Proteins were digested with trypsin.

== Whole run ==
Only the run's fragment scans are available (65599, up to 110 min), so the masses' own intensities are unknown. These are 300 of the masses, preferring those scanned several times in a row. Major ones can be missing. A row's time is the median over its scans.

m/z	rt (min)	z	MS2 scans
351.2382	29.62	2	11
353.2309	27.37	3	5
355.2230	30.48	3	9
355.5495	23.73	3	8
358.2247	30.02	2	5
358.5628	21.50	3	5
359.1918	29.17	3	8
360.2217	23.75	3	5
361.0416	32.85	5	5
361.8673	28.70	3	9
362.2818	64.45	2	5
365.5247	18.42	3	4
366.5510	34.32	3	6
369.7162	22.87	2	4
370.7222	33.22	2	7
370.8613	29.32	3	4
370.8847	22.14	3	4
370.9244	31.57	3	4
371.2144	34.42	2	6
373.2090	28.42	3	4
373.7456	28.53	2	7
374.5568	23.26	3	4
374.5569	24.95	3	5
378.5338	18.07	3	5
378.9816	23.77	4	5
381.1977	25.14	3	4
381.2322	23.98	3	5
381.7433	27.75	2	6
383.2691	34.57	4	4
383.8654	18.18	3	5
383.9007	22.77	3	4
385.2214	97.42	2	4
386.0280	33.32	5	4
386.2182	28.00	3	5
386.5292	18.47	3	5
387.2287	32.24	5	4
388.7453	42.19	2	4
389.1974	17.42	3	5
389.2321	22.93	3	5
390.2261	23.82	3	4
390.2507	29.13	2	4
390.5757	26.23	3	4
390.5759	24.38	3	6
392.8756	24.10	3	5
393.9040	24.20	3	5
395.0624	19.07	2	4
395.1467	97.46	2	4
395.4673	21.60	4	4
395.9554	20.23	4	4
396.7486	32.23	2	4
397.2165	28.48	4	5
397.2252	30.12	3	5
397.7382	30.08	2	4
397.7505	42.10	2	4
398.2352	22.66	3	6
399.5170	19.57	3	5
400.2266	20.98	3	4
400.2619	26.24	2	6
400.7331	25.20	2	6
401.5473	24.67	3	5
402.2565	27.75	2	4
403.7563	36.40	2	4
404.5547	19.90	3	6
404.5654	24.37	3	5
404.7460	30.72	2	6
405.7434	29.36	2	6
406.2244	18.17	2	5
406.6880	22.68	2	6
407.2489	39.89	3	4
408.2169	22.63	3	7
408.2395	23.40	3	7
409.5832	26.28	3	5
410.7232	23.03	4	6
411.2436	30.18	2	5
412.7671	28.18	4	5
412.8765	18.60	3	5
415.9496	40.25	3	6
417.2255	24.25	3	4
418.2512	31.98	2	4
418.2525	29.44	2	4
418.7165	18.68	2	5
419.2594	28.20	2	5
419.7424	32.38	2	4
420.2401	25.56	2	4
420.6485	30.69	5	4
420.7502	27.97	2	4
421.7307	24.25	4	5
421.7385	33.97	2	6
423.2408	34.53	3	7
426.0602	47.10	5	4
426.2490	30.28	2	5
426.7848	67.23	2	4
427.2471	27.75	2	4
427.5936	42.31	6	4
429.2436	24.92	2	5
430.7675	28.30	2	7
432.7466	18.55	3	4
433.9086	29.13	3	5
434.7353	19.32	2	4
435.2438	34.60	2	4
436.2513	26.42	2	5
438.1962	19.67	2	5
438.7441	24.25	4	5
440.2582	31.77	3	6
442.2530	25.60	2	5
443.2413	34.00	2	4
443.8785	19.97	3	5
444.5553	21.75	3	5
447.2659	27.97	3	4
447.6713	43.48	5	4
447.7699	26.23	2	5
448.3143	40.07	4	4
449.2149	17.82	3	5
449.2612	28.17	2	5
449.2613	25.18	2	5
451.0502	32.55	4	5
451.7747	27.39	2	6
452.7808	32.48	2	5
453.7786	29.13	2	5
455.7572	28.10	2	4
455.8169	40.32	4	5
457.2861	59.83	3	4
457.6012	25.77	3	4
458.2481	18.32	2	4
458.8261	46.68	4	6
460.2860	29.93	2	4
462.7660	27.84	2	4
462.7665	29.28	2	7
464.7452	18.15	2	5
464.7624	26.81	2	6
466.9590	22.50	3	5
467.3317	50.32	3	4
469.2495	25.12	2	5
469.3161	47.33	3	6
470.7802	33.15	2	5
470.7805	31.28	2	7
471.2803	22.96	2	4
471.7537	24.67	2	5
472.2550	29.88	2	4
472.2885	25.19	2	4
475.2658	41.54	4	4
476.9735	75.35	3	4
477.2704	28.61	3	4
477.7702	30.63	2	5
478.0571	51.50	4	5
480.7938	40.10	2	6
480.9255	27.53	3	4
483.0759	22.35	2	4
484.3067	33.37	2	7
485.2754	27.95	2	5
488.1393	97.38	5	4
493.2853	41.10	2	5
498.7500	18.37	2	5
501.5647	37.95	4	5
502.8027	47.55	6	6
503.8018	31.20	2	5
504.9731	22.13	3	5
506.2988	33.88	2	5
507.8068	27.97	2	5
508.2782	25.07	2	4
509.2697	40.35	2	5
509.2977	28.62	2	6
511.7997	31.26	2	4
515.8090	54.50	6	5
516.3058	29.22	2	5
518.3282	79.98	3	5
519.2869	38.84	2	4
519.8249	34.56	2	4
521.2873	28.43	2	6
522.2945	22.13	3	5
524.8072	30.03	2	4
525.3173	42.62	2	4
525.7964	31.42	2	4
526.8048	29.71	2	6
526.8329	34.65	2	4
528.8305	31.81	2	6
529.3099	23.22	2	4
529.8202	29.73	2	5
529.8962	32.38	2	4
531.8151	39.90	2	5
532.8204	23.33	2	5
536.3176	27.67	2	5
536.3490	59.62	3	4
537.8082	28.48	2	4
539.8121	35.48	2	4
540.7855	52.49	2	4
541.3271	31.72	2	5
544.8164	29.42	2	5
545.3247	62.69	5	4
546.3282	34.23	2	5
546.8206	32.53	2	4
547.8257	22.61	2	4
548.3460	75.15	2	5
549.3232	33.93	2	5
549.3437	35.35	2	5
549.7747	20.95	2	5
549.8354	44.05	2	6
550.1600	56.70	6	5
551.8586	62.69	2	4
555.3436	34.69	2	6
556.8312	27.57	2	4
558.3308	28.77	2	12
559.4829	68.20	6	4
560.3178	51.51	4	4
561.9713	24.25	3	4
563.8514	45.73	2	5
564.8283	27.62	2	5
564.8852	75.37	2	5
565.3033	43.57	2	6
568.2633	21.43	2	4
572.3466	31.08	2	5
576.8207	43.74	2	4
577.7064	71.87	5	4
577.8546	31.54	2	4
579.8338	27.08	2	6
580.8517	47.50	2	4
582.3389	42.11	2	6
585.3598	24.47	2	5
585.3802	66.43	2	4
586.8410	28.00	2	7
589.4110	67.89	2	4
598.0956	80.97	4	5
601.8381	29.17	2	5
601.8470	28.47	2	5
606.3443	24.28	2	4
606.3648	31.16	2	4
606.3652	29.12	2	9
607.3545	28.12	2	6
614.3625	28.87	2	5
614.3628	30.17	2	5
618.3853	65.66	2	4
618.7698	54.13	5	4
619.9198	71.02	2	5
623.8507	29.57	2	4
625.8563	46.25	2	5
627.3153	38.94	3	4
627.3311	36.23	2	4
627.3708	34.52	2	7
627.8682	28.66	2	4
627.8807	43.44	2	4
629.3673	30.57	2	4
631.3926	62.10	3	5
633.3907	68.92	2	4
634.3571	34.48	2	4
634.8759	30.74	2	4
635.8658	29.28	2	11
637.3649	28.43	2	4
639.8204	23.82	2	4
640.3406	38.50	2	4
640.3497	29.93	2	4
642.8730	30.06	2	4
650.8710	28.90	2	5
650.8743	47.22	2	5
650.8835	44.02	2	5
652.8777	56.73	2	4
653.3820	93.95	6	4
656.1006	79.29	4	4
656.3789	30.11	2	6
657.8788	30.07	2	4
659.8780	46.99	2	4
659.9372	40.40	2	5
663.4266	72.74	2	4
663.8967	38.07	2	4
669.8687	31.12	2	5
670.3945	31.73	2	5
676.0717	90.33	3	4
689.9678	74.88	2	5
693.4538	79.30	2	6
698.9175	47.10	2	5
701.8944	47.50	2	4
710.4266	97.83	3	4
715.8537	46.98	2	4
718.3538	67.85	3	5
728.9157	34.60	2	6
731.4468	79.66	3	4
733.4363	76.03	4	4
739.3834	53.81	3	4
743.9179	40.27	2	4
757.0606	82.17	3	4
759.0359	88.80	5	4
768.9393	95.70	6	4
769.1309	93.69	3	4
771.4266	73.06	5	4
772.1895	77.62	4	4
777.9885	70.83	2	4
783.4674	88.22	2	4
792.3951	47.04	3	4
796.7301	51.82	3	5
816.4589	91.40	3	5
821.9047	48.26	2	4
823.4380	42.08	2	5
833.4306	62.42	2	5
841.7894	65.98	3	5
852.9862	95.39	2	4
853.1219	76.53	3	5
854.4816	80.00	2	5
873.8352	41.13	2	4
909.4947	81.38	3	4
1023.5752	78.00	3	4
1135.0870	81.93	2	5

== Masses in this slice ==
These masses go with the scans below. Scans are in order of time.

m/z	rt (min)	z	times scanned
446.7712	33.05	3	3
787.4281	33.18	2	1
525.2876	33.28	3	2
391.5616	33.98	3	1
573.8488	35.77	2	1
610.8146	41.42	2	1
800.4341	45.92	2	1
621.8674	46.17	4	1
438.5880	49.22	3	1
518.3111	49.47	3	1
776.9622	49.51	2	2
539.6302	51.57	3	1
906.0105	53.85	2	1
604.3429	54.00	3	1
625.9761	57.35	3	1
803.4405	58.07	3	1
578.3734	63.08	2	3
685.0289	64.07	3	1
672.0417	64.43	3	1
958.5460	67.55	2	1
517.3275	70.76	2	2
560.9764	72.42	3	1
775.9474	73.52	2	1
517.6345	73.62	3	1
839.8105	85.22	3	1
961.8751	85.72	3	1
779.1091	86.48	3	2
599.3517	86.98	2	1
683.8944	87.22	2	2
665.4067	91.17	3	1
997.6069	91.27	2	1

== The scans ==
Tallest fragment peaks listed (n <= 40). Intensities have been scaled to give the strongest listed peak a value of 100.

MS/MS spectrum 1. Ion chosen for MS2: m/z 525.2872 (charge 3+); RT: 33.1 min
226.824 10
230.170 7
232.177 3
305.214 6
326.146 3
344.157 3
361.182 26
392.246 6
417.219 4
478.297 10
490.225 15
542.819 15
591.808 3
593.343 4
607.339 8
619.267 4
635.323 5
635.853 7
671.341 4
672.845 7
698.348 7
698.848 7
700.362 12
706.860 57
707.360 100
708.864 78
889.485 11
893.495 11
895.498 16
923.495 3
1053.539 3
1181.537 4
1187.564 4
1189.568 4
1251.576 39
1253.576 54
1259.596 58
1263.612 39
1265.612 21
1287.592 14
Annotation: 361.182 = y3, 490.225 = y4, 619.267 = y5, 591.808 = y7 2+, 392.246 = b1, 478.297 = b3 2+, 542.819 = b4 2+, 607.339 = b5 2+, 635.853 = b6 2+, 344.157 = y3-NH3, 305.214 = intact tag
Peptide: (tmtpro)-SMK(tmtpro)EEGER
Certainty: 99%
Competing matches: none

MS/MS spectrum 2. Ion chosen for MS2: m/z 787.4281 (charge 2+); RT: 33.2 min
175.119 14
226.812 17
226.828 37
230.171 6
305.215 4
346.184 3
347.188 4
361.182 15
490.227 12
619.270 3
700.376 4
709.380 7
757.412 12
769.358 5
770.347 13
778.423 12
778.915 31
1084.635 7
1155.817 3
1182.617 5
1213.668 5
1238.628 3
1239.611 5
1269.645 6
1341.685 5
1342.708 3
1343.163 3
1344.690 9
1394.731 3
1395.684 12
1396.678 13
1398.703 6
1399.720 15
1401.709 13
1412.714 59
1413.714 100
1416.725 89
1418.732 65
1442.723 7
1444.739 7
Same neutral mass as scan 1, at another charge and at about the same time. The peaks in common include scan 1's y3, y4 and y5.
Annotation: 175.119 = y1, 361.182 = y3, 490.227 = y4, 619.270 = y5, 1182.617 = y7, 1084.635 = b4, 1213.668 = b5, 700.376 = b7 2+, 778.423 = precursor-H2O 2+, 778.915 = precursor-NH3 2+, 305.215 = intact tag
Peptide: (tmtpro)-SMK(tmtpro)EEGER
Certainty: 99%
Competing matches: none

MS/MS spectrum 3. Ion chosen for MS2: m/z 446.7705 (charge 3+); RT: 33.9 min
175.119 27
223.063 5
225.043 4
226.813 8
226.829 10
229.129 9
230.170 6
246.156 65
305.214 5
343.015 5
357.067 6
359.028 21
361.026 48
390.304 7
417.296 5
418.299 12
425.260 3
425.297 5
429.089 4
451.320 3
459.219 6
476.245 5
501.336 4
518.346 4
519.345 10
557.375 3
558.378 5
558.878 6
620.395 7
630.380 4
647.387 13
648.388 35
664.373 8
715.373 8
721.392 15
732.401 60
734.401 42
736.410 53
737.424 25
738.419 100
Annotation: nothing assigned
Peptide: unassigned

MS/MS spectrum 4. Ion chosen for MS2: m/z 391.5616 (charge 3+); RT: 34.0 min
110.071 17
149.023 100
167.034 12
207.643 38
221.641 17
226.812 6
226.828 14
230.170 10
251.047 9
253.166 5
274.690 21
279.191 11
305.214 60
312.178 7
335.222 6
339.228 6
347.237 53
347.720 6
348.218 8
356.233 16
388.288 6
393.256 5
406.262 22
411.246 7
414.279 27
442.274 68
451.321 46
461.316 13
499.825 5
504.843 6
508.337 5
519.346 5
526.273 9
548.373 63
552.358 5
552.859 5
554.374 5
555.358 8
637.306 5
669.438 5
Annotation: 312.178 = y2, 411.246 = y3, 526.273 = y4, 406.262 = b1, 519.346 = b2, 637.306 = y5-NH3, 110.071 = imm. H, 305.214 = intact tag
Peptide: (tmtpro)-TLQDVHR
Certainty: 80%
Competing matches: none

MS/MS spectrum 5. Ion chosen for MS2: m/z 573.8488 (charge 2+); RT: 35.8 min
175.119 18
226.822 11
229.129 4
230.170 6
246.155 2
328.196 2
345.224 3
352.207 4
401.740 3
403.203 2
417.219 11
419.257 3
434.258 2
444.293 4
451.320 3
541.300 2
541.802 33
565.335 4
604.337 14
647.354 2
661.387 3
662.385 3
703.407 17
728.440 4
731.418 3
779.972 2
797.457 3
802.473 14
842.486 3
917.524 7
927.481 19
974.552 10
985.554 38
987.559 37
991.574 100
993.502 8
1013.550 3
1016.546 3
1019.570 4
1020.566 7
Annotation: 175.119 = y1, 246.155 = y2, 345.224 = y3, 444.293 = y4, 728.440 = y7, 419.257 = b1, 604.337 = b3, 703.407 = b4, 802.473 = b5, 229.129 = y2-NH3, 328.196 = y3-NH3, 565.335 = precursor-NH3 2+
Peptide: (tmtpro)-NGQVVVAR
Certainty: 99%
Competing matches: none

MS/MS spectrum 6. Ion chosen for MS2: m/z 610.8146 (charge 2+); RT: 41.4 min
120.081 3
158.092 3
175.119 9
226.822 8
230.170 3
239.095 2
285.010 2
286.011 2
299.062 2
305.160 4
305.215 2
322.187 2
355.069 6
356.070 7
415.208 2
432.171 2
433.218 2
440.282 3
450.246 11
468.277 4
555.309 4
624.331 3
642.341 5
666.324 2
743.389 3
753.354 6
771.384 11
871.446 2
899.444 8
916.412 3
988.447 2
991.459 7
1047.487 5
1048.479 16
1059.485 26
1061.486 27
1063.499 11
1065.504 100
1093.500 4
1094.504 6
Annotation: 175.119 = y1, 322.187 = y2, 450.246 = y3, 666.324 = y5, 753.354 = y6, 468.277 = b1, 555.309 = b2, 642.341 = b3, 771.384 = b4, 899.444 = b5, 158.092 = y1-NH3, 305.160 = y2-NH3, 433.218 = y3-NH3, 624.331 = b3-H2O, 440.282 = a1, 743.389 = a4, 871.446 = a5, 432.171 = int(SSEQ), 120.081 = imm. F, 305.215 = intact tag
Peptide: (tmtpro)-YSSEQFR
Certainty: 99%
Competing matches: none

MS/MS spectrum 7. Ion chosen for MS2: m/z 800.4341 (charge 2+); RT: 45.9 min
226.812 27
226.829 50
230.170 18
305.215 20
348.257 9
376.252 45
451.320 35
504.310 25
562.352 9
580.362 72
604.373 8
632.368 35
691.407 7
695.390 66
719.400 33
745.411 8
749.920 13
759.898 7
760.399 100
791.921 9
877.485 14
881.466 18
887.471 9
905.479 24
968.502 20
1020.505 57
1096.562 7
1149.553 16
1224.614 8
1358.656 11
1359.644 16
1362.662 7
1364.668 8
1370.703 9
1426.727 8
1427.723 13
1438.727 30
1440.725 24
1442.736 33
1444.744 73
Annotation: 451.320 = y1, 580.362 = y2, 695.390 = y3, 881.466 = y4, 968.502 = y5, 1096.562 = y6, 1224.614 = y7, 376.252 = b1, 504.310 = b2, 632.368 = b3, 719.400 = b4, 905.479 = b5, 1020.505 = b6, 1149.553 = b7, 562.352 = y2-H2O, 887.471 = b5-H2O, 348.257 = a1, 604.373 = a3, 691.407 = a4, 877.485 = a5, 791.921 = precursor-NH3 2+, 305.215 = intact tag
Peptide: (tmtpro)-AQQSWN(deam)EK(tmtpro)
Certainty: 99%
Competing matches: none

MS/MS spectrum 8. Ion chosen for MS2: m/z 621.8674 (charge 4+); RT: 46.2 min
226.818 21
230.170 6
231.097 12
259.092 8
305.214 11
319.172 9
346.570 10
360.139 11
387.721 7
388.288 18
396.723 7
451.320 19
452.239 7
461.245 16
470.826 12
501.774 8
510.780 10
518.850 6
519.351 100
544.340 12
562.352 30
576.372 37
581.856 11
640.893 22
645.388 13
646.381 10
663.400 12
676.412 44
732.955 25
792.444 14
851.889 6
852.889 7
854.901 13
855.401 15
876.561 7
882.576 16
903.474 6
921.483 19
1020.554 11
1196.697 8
Annotation: 451.320 = y1, 470.826 = y3 2+, 519.351 = y4 2+, 346.570 = y4 3+, 576.372 = y5 2+, 640.893 = y6 2+, 676.412 = y7 2+, 732.955 = y8 2+, 562.352 = b2, 663.400 = b3, 792.444 = b4, 396.723 = b4 2+, 921.483 = b5, 461.245 = b5 2+, 1020.554 = b6, 510.780 = b6 2+, 544.340 = b2-H2O, 645.388 = b3-H2O, 387.721 = b4-H2O 2+, 903.474 = b5-H2O, 452.239 = b5-H2O 2+, 501.774 = b6-H2O 2+, 231.097 = int(TE), 259.092 = int(EE), 360.139 = int(TEE), 305.214 = intact tag
Peptide: EK(tmtpro)TEEVIAENPGK(tmtpro)K(tmtpro)
Certainty: 99%
Competing matches: none

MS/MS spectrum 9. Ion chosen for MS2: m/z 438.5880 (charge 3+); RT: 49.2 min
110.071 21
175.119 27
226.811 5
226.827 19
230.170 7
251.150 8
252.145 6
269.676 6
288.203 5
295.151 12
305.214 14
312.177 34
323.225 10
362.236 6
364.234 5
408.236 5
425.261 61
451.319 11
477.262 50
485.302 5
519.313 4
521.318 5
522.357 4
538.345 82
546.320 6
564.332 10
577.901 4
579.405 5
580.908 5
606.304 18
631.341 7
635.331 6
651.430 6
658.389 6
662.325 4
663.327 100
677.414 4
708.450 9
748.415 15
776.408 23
Annotation: 175.119 = y1, 312.177 = y2, 425.261 = y3, 538.345 = y4, 269.676 = y4 2+, 651.430 = y5, 708.450 = y6, 362.236 = b1, 477.262 = b2, 606.304 = b3, 663.327 = b4, 776.408 = b5, 295.151 = y2-NH3, 408.236 = y3-NH3, 521.318 = y4-NH3, 635.331 = a4, 748.415 = a5, 251.150 = int(LH), 364.234 = int(LLH), 110.071 = imm. H, 305.214 = intact tag
Peptide: (tmtpro)-GDEGILLHR
Certainty: 99%
Competing matches: none

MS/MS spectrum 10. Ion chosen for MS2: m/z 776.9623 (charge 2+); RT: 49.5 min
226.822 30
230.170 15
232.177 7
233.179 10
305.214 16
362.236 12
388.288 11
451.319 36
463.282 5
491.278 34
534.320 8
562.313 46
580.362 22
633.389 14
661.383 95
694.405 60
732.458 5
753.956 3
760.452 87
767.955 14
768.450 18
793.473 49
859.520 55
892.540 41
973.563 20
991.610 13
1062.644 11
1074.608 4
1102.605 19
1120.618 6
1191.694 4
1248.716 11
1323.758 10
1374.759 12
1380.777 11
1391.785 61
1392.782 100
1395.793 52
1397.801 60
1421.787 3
Annotation: 451.319 = y1, 580.362 = y2, 694.405 = y3, 793.473 = y4, 892.540 = y5, 991.610 = y6, 1062.644 = y7, 1191.694 = y8, 362.236 = b1, 491.278 = b2, 562.313 = b3, 661.383 = b4, 760.452 = b5, 859.520 = b6, 973.563 = b7, 1102.605 = b8, 463.282 = a2, 534.320 = a3, 633.389 = a4, 732.458 = a5, 1074.608 = a8, 767.955 = precursor-H2O 2+, 768.450 = precursor-NH3 2+, 305.214 = intact tag
Peptide: (tmtpro)-GEAVVVNEK(tmtpro)
Certainty: 99%
Competing matches: none

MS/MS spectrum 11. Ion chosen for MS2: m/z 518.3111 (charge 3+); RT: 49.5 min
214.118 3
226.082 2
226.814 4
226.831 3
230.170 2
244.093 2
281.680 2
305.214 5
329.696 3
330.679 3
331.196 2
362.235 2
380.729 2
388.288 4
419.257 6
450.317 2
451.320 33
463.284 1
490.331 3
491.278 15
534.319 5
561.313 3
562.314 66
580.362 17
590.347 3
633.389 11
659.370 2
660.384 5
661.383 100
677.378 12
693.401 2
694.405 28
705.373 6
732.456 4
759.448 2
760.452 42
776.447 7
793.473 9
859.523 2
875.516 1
The same neutral mass as scan 10, in a different charge state and at about the same time. The peaks in common include scan 10's b3, b4, b5, b6, y1, y2, y3 and y4.
Annotation: 451.320 = y1, 580.362 = y2, 694.405 = y3, 793.473 = y4, 362.235 = b1, 491.278 = b2, 562.314 = b3, 661.383 = b4, 760.452 = b5, 859.523 = b6, 281.680 = y2-H2O 2+, 677.378 = y3-NH3, 776.447 = y4-NH3, 875.516 = y5-NH3, 463.284 = a2, 534.319 = a3, 633.389 = a4, 732.456 = a5, 214.118 = int(VN), 226.082 = int(NE-H2O), 244.093 = int(NE), 305.214 = intact tag
Peptide: (tmtpro)-GEAVVVNEK(tmtpro)
Certainty: 99%
Competing matches: none

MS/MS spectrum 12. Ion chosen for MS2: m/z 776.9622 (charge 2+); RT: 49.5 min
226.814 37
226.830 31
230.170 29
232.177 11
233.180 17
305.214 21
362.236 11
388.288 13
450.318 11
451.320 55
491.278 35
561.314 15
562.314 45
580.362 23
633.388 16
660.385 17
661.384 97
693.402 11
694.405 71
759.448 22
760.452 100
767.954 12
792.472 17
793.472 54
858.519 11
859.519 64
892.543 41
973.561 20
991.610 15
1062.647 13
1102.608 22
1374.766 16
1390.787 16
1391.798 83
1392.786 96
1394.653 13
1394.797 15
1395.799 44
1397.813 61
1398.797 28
Same precursor as scan 10 and at about the same time. Shared peaks include that scan's b8, y1, y2, y3, y4, y5, y6 and y7.
Annotation: 451.320 = y1, 580.362 = y2, 694.405 = y3, 793.472 = y4, 892.543 = y5, 991.610 = y6, 1062.647 = y7, 362.236 = b1, 491.278 = b2, 562.314 = b3, 661.384 = b4, 760.452 = b5, 859.519 = b6, 973.561 = b7, 1102.608 = b8, 633.388 = a4, 767.954 = precursor-H2O 2+, 305.214 = intact tag
Peptide: (tmtpro)-GEAVVVNEK(tmtpro)
Certainty: 99%
Competing matches: none

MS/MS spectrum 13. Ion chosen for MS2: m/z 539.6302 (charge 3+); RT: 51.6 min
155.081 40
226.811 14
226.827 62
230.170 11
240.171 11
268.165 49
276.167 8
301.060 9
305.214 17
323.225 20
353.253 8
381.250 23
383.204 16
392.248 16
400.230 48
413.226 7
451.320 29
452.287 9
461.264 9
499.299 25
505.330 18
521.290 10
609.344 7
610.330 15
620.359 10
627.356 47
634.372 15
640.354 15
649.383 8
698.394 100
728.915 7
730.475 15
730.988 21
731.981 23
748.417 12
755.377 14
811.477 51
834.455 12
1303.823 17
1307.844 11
Annotation: 276.167 = y2, 413.226 = y3, 640.354 = y5, 755.377 = y6, 392.248 = b1, 505.330 = b2, 634.372 = b3, 748.417 = b4, 305.214 = intact tag
Peptide: (tmtpro)-SIENLDNLHTR isolated at M+1
Certainty: 90%
Competing matches: none

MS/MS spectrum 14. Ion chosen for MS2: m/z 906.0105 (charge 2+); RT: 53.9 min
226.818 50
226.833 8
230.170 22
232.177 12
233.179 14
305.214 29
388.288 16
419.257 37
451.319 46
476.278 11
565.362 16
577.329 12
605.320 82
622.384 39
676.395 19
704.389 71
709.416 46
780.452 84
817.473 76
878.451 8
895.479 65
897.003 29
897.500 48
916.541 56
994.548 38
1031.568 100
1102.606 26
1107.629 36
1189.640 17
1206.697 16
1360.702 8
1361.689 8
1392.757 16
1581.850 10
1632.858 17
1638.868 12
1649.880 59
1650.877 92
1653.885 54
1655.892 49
Annotation: 451.319 = y1, 565.362 = y2, 622.384 = y3, 709.416 = y4, 780.452 = y5, 895.479 = y6, 994.548 = y7, 1107.629 = y8, 1206.697 = y9, 1392.757 = y11, 419.257 = b1, 476.278 = b2, 605.320 = b3, 704.389 = b4, 817.473 = b5, 916.541 = b6, 1031.568 = b7, 1102.606 = b8, 1189.640 = b9, 1360.702 = b11, 878.451 = y6-NH3, 577.329 = a3, 676.395 = a4, 897.003 = precursor-H2O 2+, 897.500 = precursor-NH3 2+, 305.214 = intact tag
Peptide: (tmtpro)-NGEVLVDASGNK(tmtpro)
Certainty: 99%
Competing matches: none

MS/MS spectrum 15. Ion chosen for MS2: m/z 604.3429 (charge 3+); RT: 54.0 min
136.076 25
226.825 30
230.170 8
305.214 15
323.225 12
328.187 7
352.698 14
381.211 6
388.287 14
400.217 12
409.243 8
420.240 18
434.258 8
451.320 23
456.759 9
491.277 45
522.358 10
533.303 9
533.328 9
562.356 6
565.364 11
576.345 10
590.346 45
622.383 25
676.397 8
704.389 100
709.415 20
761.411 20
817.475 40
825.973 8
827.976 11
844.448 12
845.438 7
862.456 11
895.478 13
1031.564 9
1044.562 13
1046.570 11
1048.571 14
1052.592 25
Same neutral mass as scan 14, at another charge and at about the same time. Shared peaks include that scan's b4, b5, b7, y1, y2, y3, y4 and y6.
Annotation: 451.320 = y1, 565.364 = y2, 622.383 = y3, 709.415 = y4, 895.478 = y6, 704.389 = b4, 817.475 = b5, 1031.564 = b7, 676.397 = a4, 328.187 = int(LVD), 305.214 = intact tag
Peptide: (tmtpro)-NGEVLVDASGNK(tmtpro)
Certainty: 99%
Competing matches: none

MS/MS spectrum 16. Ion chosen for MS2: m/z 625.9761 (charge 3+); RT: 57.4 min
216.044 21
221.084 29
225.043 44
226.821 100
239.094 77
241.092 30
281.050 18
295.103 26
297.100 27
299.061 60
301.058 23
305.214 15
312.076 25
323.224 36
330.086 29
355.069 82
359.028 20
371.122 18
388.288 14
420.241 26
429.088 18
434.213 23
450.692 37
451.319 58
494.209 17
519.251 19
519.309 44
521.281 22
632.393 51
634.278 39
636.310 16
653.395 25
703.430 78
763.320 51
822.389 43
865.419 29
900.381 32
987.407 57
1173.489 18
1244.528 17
Annotation: 519.251 = y4, 634.278 = y5, 763.320 = y6, 900.381 = y7, 450.692 = y7 2+, 987.407 = y8, 494.209 = y8 2+, 1173.489 = y9, 1244.528 = y10, 420.241 = b1, 519.309 = b2, 632.393 = b3, 703.430 = b4, 305.214 = intact tag
Peptide: (tmtpro)-DVLAWSHEDESQR
Certainty: 99%
Competing matches: none

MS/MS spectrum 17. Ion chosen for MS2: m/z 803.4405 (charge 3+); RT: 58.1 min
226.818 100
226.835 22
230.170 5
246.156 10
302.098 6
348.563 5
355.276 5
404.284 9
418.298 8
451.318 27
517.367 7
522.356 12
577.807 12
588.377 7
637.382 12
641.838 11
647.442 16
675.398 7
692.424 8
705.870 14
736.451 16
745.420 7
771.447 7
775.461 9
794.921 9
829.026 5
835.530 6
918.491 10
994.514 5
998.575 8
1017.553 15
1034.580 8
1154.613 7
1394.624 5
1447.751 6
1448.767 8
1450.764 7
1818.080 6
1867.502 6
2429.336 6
Annotation: 451.318 = y1, 522.356 = y2, 637.382 = y3, 736.451 = y4, 835.530 = y5, 998.575 = y6, 404.284 = b1, 517.367 = b2, 918.491 = b6, 1017.553 = b7, 1154.613 = b8, 577.807 = b8 2+, 641.838 = b9 2+, 705.870 = b10 2+, 994.514 = y15-NH3 2+
Peptide: (tmtpro)-VIN(deam)GDNVHQQYVVDAK(tmtpro)
Certainty: 65%
Competing matches: (tmtpro)-VINGDN(deam)VHQQYVVDAK(tmtpro), probability 30%
These differ only in where the modification sits.

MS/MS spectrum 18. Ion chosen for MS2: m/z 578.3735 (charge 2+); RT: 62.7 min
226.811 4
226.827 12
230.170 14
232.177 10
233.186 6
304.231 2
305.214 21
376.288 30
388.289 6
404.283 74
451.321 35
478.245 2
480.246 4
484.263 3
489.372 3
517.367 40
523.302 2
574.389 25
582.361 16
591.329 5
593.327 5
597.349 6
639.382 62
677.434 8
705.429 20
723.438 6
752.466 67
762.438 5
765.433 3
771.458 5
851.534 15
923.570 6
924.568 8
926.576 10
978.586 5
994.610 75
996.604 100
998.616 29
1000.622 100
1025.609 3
Annotation: nothing assigned
Peptide: no peptide assigned

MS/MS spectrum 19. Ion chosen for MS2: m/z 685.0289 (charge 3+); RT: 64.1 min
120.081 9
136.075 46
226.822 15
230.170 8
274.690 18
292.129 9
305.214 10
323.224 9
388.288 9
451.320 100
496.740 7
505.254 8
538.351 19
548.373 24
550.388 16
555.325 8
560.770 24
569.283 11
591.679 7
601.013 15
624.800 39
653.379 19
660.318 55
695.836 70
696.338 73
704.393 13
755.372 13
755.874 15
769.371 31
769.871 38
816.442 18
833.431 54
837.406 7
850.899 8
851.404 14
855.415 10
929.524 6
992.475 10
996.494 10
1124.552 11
Annotation: 451.320 = y1, 538.351 = y2, 653.379 = y3, 816.442 = y4, 929.524 = y5, 704.393 = b4, 833.431 = b5, 996.494 = b6, 1124.552 = b7, 136.075 = imm. Y, 305.214 = intact tag
Peptide: (tmtpro)-NLDGEYQLYDSK(tmtpro)
Certainty: 99%
Competing matches: none

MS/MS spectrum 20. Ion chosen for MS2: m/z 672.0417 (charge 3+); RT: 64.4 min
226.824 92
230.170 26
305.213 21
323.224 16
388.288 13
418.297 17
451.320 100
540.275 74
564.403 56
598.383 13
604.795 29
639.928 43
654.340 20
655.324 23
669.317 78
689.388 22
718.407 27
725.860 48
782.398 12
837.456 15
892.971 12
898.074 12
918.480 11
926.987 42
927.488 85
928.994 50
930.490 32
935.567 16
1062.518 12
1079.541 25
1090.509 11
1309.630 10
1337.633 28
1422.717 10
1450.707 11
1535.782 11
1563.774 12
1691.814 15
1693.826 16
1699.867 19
Annotation: 451.320 = y1, 564.403 = y2, 935.567 = y5, 1079.541 = b6, 540.275 = b6 2+, 604.795 = b7 2+, 1337.633 = b8, 669.317 = b8 2+, 1450.707 = b9, 725.860 = b9 2+, 782.398 = b10 2+, 1535.782 = y10-H2O, 1062.518 = b6-NH3, 1309.630 = a8, 1422.717 = a9, 305.213 = intact tag
Peptide: (tmtpro)-RSWTEDEELLK(tmtpro)
Certainty: 99%
Competing matches: none

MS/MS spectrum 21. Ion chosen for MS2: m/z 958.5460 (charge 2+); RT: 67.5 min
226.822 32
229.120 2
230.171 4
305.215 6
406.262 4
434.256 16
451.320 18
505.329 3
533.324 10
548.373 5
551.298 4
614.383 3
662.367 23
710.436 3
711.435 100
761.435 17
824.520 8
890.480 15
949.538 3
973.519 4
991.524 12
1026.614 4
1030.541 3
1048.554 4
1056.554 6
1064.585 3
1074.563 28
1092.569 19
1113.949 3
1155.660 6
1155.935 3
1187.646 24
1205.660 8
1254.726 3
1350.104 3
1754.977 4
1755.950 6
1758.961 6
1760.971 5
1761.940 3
Annotation: 451.320 = y1, 614.383 = y2, 711.435 = y3, 824.520 = y4, 1026.614 = y6, 1155.660 = y7, 1254.726 = y8, 434.256 = b1, 533.324 = b2, 662.367 = b3, 761.435 = b4, 890.480 = b5, 991.524 = b6, 1092.569 = b7, 1205.660 = b8, 973.519 = b6-H2O, 1074.563 = b7-H2O, 1187.646 = b8-H2O, 406.262 = a1, 505.329 = a2, 1064.585 = a7, 949.538 = precursor-H2O 2+, 229.120 = int(VE), 305.215 = intact tag
Peptide: (tmtpro)-EVEVETTIPYK(tmtpro)
Certainty: 99%
Competing matches: none

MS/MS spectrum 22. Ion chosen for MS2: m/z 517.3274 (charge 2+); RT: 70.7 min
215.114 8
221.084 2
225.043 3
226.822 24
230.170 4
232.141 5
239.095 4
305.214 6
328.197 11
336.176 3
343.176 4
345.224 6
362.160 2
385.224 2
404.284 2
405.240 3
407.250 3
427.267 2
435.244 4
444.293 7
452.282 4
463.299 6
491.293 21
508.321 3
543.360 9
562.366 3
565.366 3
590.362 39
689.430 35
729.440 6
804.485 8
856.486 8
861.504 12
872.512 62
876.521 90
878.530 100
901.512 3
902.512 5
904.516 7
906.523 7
Annotation: nothing assigned
Peptide: no reliable match

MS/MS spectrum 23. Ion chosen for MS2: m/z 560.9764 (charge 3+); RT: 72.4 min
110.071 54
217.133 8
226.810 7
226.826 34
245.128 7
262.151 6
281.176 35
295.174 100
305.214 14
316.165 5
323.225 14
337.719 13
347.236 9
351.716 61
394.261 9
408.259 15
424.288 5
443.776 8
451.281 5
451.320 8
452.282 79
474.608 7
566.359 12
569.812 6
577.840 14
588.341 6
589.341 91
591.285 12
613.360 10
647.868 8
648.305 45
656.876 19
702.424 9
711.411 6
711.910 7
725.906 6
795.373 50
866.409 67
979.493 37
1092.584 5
Annotation: 262.151 = y2, 591.285 = y6, 648.305 = y7, 795.373 = y8, 866.409 = y9, 979.493 = y10, 1092.584 = y11, 452.282 = b1, 589.341 = b2, 295.174 = b2 2+, 702.424 = b3, 351.716 = b3 2+, 408.259 = b4 2+, 443.776 = b5 2+, 424.288 = a1, 110.071 = imm. H, 305.214 = intact tag
Peptide: (tmtpro)-FHLLAFGGSQGSR
Certainty: 99%
Competing matches: none

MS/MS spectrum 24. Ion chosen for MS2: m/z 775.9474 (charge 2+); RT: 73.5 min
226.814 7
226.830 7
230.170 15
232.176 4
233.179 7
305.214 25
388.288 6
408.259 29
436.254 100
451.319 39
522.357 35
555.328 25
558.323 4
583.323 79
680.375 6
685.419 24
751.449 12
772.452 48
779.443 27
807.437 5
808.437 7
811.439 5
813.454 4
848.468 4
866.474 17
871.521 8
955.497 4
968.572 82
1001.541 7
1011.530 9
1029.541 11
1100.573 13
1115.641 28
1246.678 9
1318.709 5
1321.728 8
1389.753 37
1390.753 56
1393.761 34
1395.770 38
Annotation: 451.319 = y1, 522.357 = y2, 685.419 = y3, 772.452 = y4, 871.521 = y5, 968.572 = y6, 1115.641 = y7, 558.323 = y7 2+, 436.254 = b1, 583.323 = b2, 680.375 = b3, 779.443 = b4, 866.474 = b5, 1029.541 = b6, 1100.573 = b7, 848.468 = b5-H2O, 1011.530 = b6-H2O, 408.259 = a1, 555.328 = a2, 751.449 = a4, 1001.541 = a6, 305.214 = intact tag
Peptide: (tmtpro)-MFPVSYAK(tmtpro)
Certainty: 99%
Competing matches: none

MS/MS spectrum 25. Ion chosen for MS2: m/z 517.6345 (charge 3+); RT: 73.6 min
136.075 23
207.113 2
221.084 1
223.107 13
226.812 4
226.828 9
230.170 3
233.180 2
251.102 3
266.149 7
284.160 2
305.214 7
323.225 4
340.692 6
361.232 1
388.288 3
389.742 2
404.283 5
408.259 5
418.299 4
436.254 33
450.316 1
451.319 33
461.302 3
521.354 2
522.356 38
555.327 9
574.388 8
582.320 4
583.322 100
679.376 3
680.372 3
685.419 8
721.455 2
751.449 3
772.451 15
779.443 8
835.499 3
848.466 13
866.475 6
Same neutral mass as scan 24, in a different charge state and at about the same time. The peaks in common include scan 24's b2, b3, b4, b5, y1, y2, y3 and y4.
Annotation: 451.319 = y1, 522.356 = y2, 685.419 = y3, 772.451 = y4, 436.254 = b1, 583.322 = b2, 680.372 = b3, 779.443 = b4, 866.475 = b5, 848.466 = b5-H2O, 408.259 = a1, 555.327 = a2, 751.449 = a4, 223.107 = int(SY-CO), 251.102 = int(SY), 266.149 = int(PVS-H2O), 284.160 = int(PVS), 136.075 = imm. Y, 305.214 = intact tag
Peptide: (tmtpro)-MFPVSYAK(tmtpro)
Certainty: 99%
Competing matches: none

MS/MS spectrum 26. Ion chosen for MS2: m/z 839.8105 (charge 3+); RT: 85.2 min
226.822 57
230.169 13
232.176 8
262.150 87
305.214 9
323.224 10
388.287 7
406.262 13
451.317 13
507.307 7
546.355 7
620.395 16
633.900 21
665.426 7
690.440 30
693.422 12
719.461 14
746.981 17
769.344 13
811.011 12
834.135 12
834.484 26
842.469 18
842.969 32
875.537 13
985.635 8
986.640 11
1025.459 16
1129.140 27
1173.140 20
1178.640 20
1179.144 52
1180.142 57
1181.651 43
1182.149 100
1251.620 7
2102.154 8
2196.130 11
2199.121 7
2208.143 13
Annotation: 262.150 = y2, 769.344 = y7, 1025.459 = y9, 1251.620 = y11, 842.469 = y12 2+, 406.262 = b1, 507.307 = b2, 620.395 = b3, 719.461 = b4, 834.484 = b5, 633.900 = b6 2+, 690.440 = b7 2+, 746.981 = b8 2+, 811.011 = b9 2+, 834.135 = precursor-NH3 3+, 305.214 = intact tag, 842.969 = y12 2+ isotope
Peptide: (tmtpro)-TTLVDK(tmtpro)LLQQSGTFDSR
Certainty: 99%
Competing matches: none

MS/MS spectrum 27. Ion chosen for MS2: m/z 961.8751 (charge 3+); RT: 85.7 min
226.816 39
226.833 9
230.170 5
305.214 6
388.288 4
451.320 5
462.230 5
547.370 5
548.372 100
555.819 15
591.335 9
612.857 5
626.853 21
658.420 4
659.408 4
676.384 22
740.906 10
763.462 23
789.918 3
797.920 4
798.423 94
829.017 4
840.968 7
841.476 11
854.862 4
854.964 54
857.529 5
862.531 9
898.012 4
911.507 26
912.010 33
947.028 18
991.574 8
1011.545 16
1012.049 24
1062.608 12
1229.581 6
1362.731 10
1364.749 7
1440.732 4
Annotation: 451.320 = y1, 548.372 = y2, 763.462 = y4, 862.531 = y5, 991.574 = y6, 1062.608 = y7, 555.819 = b4 2+, 591.335 = b5 2+, 626.853 = b6 2+, 676.384 = b7 2+, 740.906 = b8 2+, 798.423 = b9 2+, 854.964 = b10 2+, 911.507 = b11 2+, 947.028 = b12 2+, 1011.545 = b13 2+, 658.420 = y3-H2O, 659.408 = y3-NH3, 305.214 = intact tag, 912.010 = b11 2+ isotope, 1012.049 = b13 2+ isotope
Peptide: (tmtpro)-K(tmtpro)EEDAAVEDLLAEVSQPK(tmtpro)
Certainty: 99%
Competing matches: none

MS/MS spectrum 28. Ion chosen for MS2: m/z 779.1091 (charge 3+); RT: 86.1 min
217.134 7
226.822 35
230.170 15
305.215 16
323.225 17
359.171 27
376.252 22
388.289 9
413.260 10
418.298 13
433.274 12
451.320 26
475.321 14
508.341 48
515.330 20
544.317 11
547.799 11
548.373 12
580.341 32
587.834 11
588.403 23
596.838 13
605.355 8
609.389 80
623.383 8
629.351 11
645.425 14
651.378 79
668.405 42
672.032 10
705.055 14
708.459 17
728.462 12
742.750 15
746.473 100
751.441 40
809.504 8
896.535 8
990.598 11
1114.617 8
Annotation: 451.320 = y1, 508.341 = y2, 609.389 = y3, 708.459 = y4, 809.504 = y5, 896.535 = y6, 475.321 = b2, 588.403 = b3, 645.425 = b4, 746.473 = b5, 990.598 = b7, 728.462 = b5-H2O, 359.171 = int(PFN), 305.215 = intact tag
Peptide: (tmtpro)-GLLGTPFNSTFSTVTGK(tmtpro)
Certainty: 99%
Competing matches: none

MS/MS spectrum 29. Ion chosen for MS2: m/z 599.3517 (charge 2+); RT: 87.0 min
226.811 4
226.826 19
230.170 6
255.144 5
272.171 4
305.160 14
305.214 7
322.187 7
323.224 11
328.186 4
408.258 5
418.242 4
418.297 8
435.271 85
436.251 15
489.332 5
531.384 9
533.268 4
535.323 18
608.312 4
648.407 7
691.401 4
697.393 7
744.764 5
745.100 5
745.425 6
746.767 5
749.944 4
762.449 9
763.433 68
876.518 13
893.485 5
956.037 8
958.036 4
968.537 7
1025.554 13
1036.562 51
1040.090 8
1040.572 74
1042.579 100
Annotation: 322.187 = y2, 435.271 = y3, 762.449 = y6, 436.251 = b1, 535.323 = b2, 648.407 = b3, 763.433 = b4, 876.518 = b5, 305.160 = y2-NH3, 418.242 = y3-NH3, 533.268 = y4-NH3, 745.425 = b4-H2O, 408.258 = a1, 328.186 = int(VLD), 305.214 = intact tag
Peptide: (tmtpro)-MVLDIFR
Certainty: 90%
Competing matches: (tmtpro)-MVLDLFR, probability 5%
Leucine and isoleucine cannot be told apart here.

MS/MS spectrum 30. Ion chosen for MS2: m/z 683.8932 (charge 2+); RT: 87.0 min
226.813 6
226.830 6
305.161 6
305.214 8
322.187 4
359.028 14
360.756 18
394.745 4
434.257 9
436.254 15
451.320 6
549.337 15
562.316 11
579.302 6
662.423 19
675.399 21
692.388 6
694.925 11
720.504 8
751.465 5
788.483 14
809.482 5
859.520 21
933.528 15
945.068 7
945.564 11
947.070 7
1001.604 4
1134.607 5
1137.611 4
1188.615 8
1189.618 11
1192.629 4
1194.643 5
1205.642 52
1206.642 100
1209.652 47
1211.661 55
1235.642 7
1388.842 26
Annotation: 322.187 = y2, 579.302 = y4, 692.388 = y5, 933.528 = y7, 434.257 = b1, 562.316 = b2, 675.399 = b3, 788.483 = b4, 859.520 = b5, 305.161 = y2-NH3, 305.214 = intact tag
Peptide: (tmtpro)-EQILAWFR
Certainty: 99%
Competing matches: none
Another precursor seems to contribute: (tmtpro)-MILPLEITDLRK(tmtpro), 3+, precursor 684.09. Ions: 451.320 = y1, 549.337 = b2, 662.423 = b3, 720.504 = y3, 1001.604 = b6, 1388.842 = y9

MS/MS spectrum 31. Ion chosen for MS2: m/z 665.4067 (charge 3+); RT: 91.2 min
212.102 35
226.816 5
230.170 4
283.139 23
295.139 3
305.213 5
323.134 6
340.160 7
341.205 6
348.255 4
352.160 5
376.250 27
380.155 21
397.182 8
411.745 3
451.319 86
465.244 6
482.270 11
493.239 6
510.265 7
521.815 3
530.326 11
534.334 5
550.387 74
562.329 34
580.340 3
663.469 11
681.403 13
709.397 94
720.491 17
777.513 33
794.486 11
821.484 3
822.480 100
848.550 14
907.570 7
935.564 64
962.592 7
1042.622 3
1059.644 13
Annotation: 451.319 = y1, 550.387 = y2, 663.469 = y3, 720.491 = y4, 777.513 = y5, 848.550 = y6, 962.592 = y7, 1059.644 = y8, 530.326 = y8 2+, 376.250 = b1, 562.329 = b2, 709.397 = b3, 822.480 = b4, 935.564 = b5, 1042.622 = y8-NH3, 521.815 = y8-NH3 2+, 348.255 = a1, 534.334 = a2, 681.403 = a3, 794.486 = a4, 907.570 = a5, 212.102 = int(PN), 283.139 = int(PNA), 340.160 = int(PNAG), 397.182 = int(PNAGG), 510.265 = int(PNAGGL), 305.213 = intact tag
Peptide: (tmtpro)-AWFLLPNAGGLVK(tmtpro)
Certainty: 99%
Competing matches: none

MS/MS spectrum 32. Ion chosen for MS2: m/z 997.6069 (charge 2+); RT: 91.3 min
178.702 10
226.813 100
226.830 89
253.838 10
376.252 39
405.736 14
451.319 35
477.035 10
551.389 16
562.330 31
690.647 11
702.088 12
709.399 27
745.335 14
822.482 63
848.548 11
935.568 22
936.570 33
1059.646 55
Same neutral mass as scan 31, in a different charge state and at about the same time. Shared peaks include scan 31's b1, b2, b3, b4, b5, y1, y6 and y8.
Annotation: 451.319 = y1, 848.548 = y6, 1059.646 = y8, 376.252 = b1, 562.330 = b2, 709.399 = b3, 822.482 = b4, 935.568 = b5
Peptide: (tmtpro)-AWFLLPNAGGLVK(tmtpro)
Certainty: 99%
Competing matches: none

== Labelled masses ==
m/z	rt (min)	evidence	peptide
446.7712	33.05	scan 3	not assigned
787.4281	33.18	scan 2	(tmtpro)-SMK(tmtpro)EEGER
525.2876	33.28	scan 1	(tmtpro)-SMK(tmtpro)EEGER
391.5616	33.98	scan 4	(tmtpro)-TLQDVHR (uncertain)
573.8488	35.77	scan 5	(tmtpro)-NGQVVVAR
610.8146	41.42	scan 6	(tmtpro)-YSSEQFR
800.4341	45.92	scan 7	(tmtpro)-AQQSWN(deam)EK(tmtpro)
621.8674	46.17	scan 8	EK(tmtpro)TEEVIAENPGK(tmtpro)K(tmtpro)
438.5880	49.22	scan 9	(tmtpro)-GDEGILLHR
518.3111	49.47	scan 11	(tmtpro)-GEAVVVNEK(tmtpro)
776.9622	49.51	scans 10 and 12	(tmtpro)-GEAVVVNEK(tmtpro)
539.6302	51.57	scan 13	(tmtpro)-SIENLDNLHTR isolated at M+1
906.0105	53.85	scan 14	(tmtpro)-NGEVLVDASGNK(tmtpro)
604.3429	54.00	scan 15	(tmtpro)-NGEVLVDASGNK(tmtpro)
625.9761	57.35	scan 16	(tmtpro)-DVLAWSHEDESQR
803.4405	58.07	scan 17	(tmtpro)-VIN(deam)GDNVHQQYVVDAK(tmtpro) (site uncertain)
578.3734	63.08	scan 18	not assigned
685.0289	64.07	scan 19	(tmtpro)-NLDGEYQLYDSK(tmtpro)
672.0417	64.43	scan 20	(tmtpro)-RSWTEDEELLK(tmtpro)
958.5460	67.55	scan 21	(tmtpro)-EVEVETTIPYK(tmtpro)
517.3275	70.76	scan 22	not assigned
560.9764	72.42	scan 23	(tmtpro)-FHLLAFGGSQGSR
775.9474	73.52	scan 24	(tmtpro)-MFPVSYAK(tmtpro)
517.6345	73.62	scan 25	(tmtpro)-MFPVSYAK(tmtpro)
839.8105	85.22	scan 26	(tmtpro)-TTLVDK(tmtpro)LLQQSGTFDSR
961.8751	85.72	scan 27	(tmtpro)-K(tmtpro)EEDAAVEDLLAEVSQPK(tmtpro)
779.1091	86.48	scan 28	(tmtpro)-GLLGTPFNSTFSTVTGK(tmtpro)
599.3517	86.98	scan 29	(tmtpro)-MVLDIFR
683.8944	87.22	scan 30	(tmtpro)-EQILAWFR
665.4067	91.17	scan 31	(tmtpro)-AWFLLPNAGGLVK(tmtpro)
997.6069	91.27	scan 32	(tmtpro)-AWFLLPNAGGLVK(tmtpro)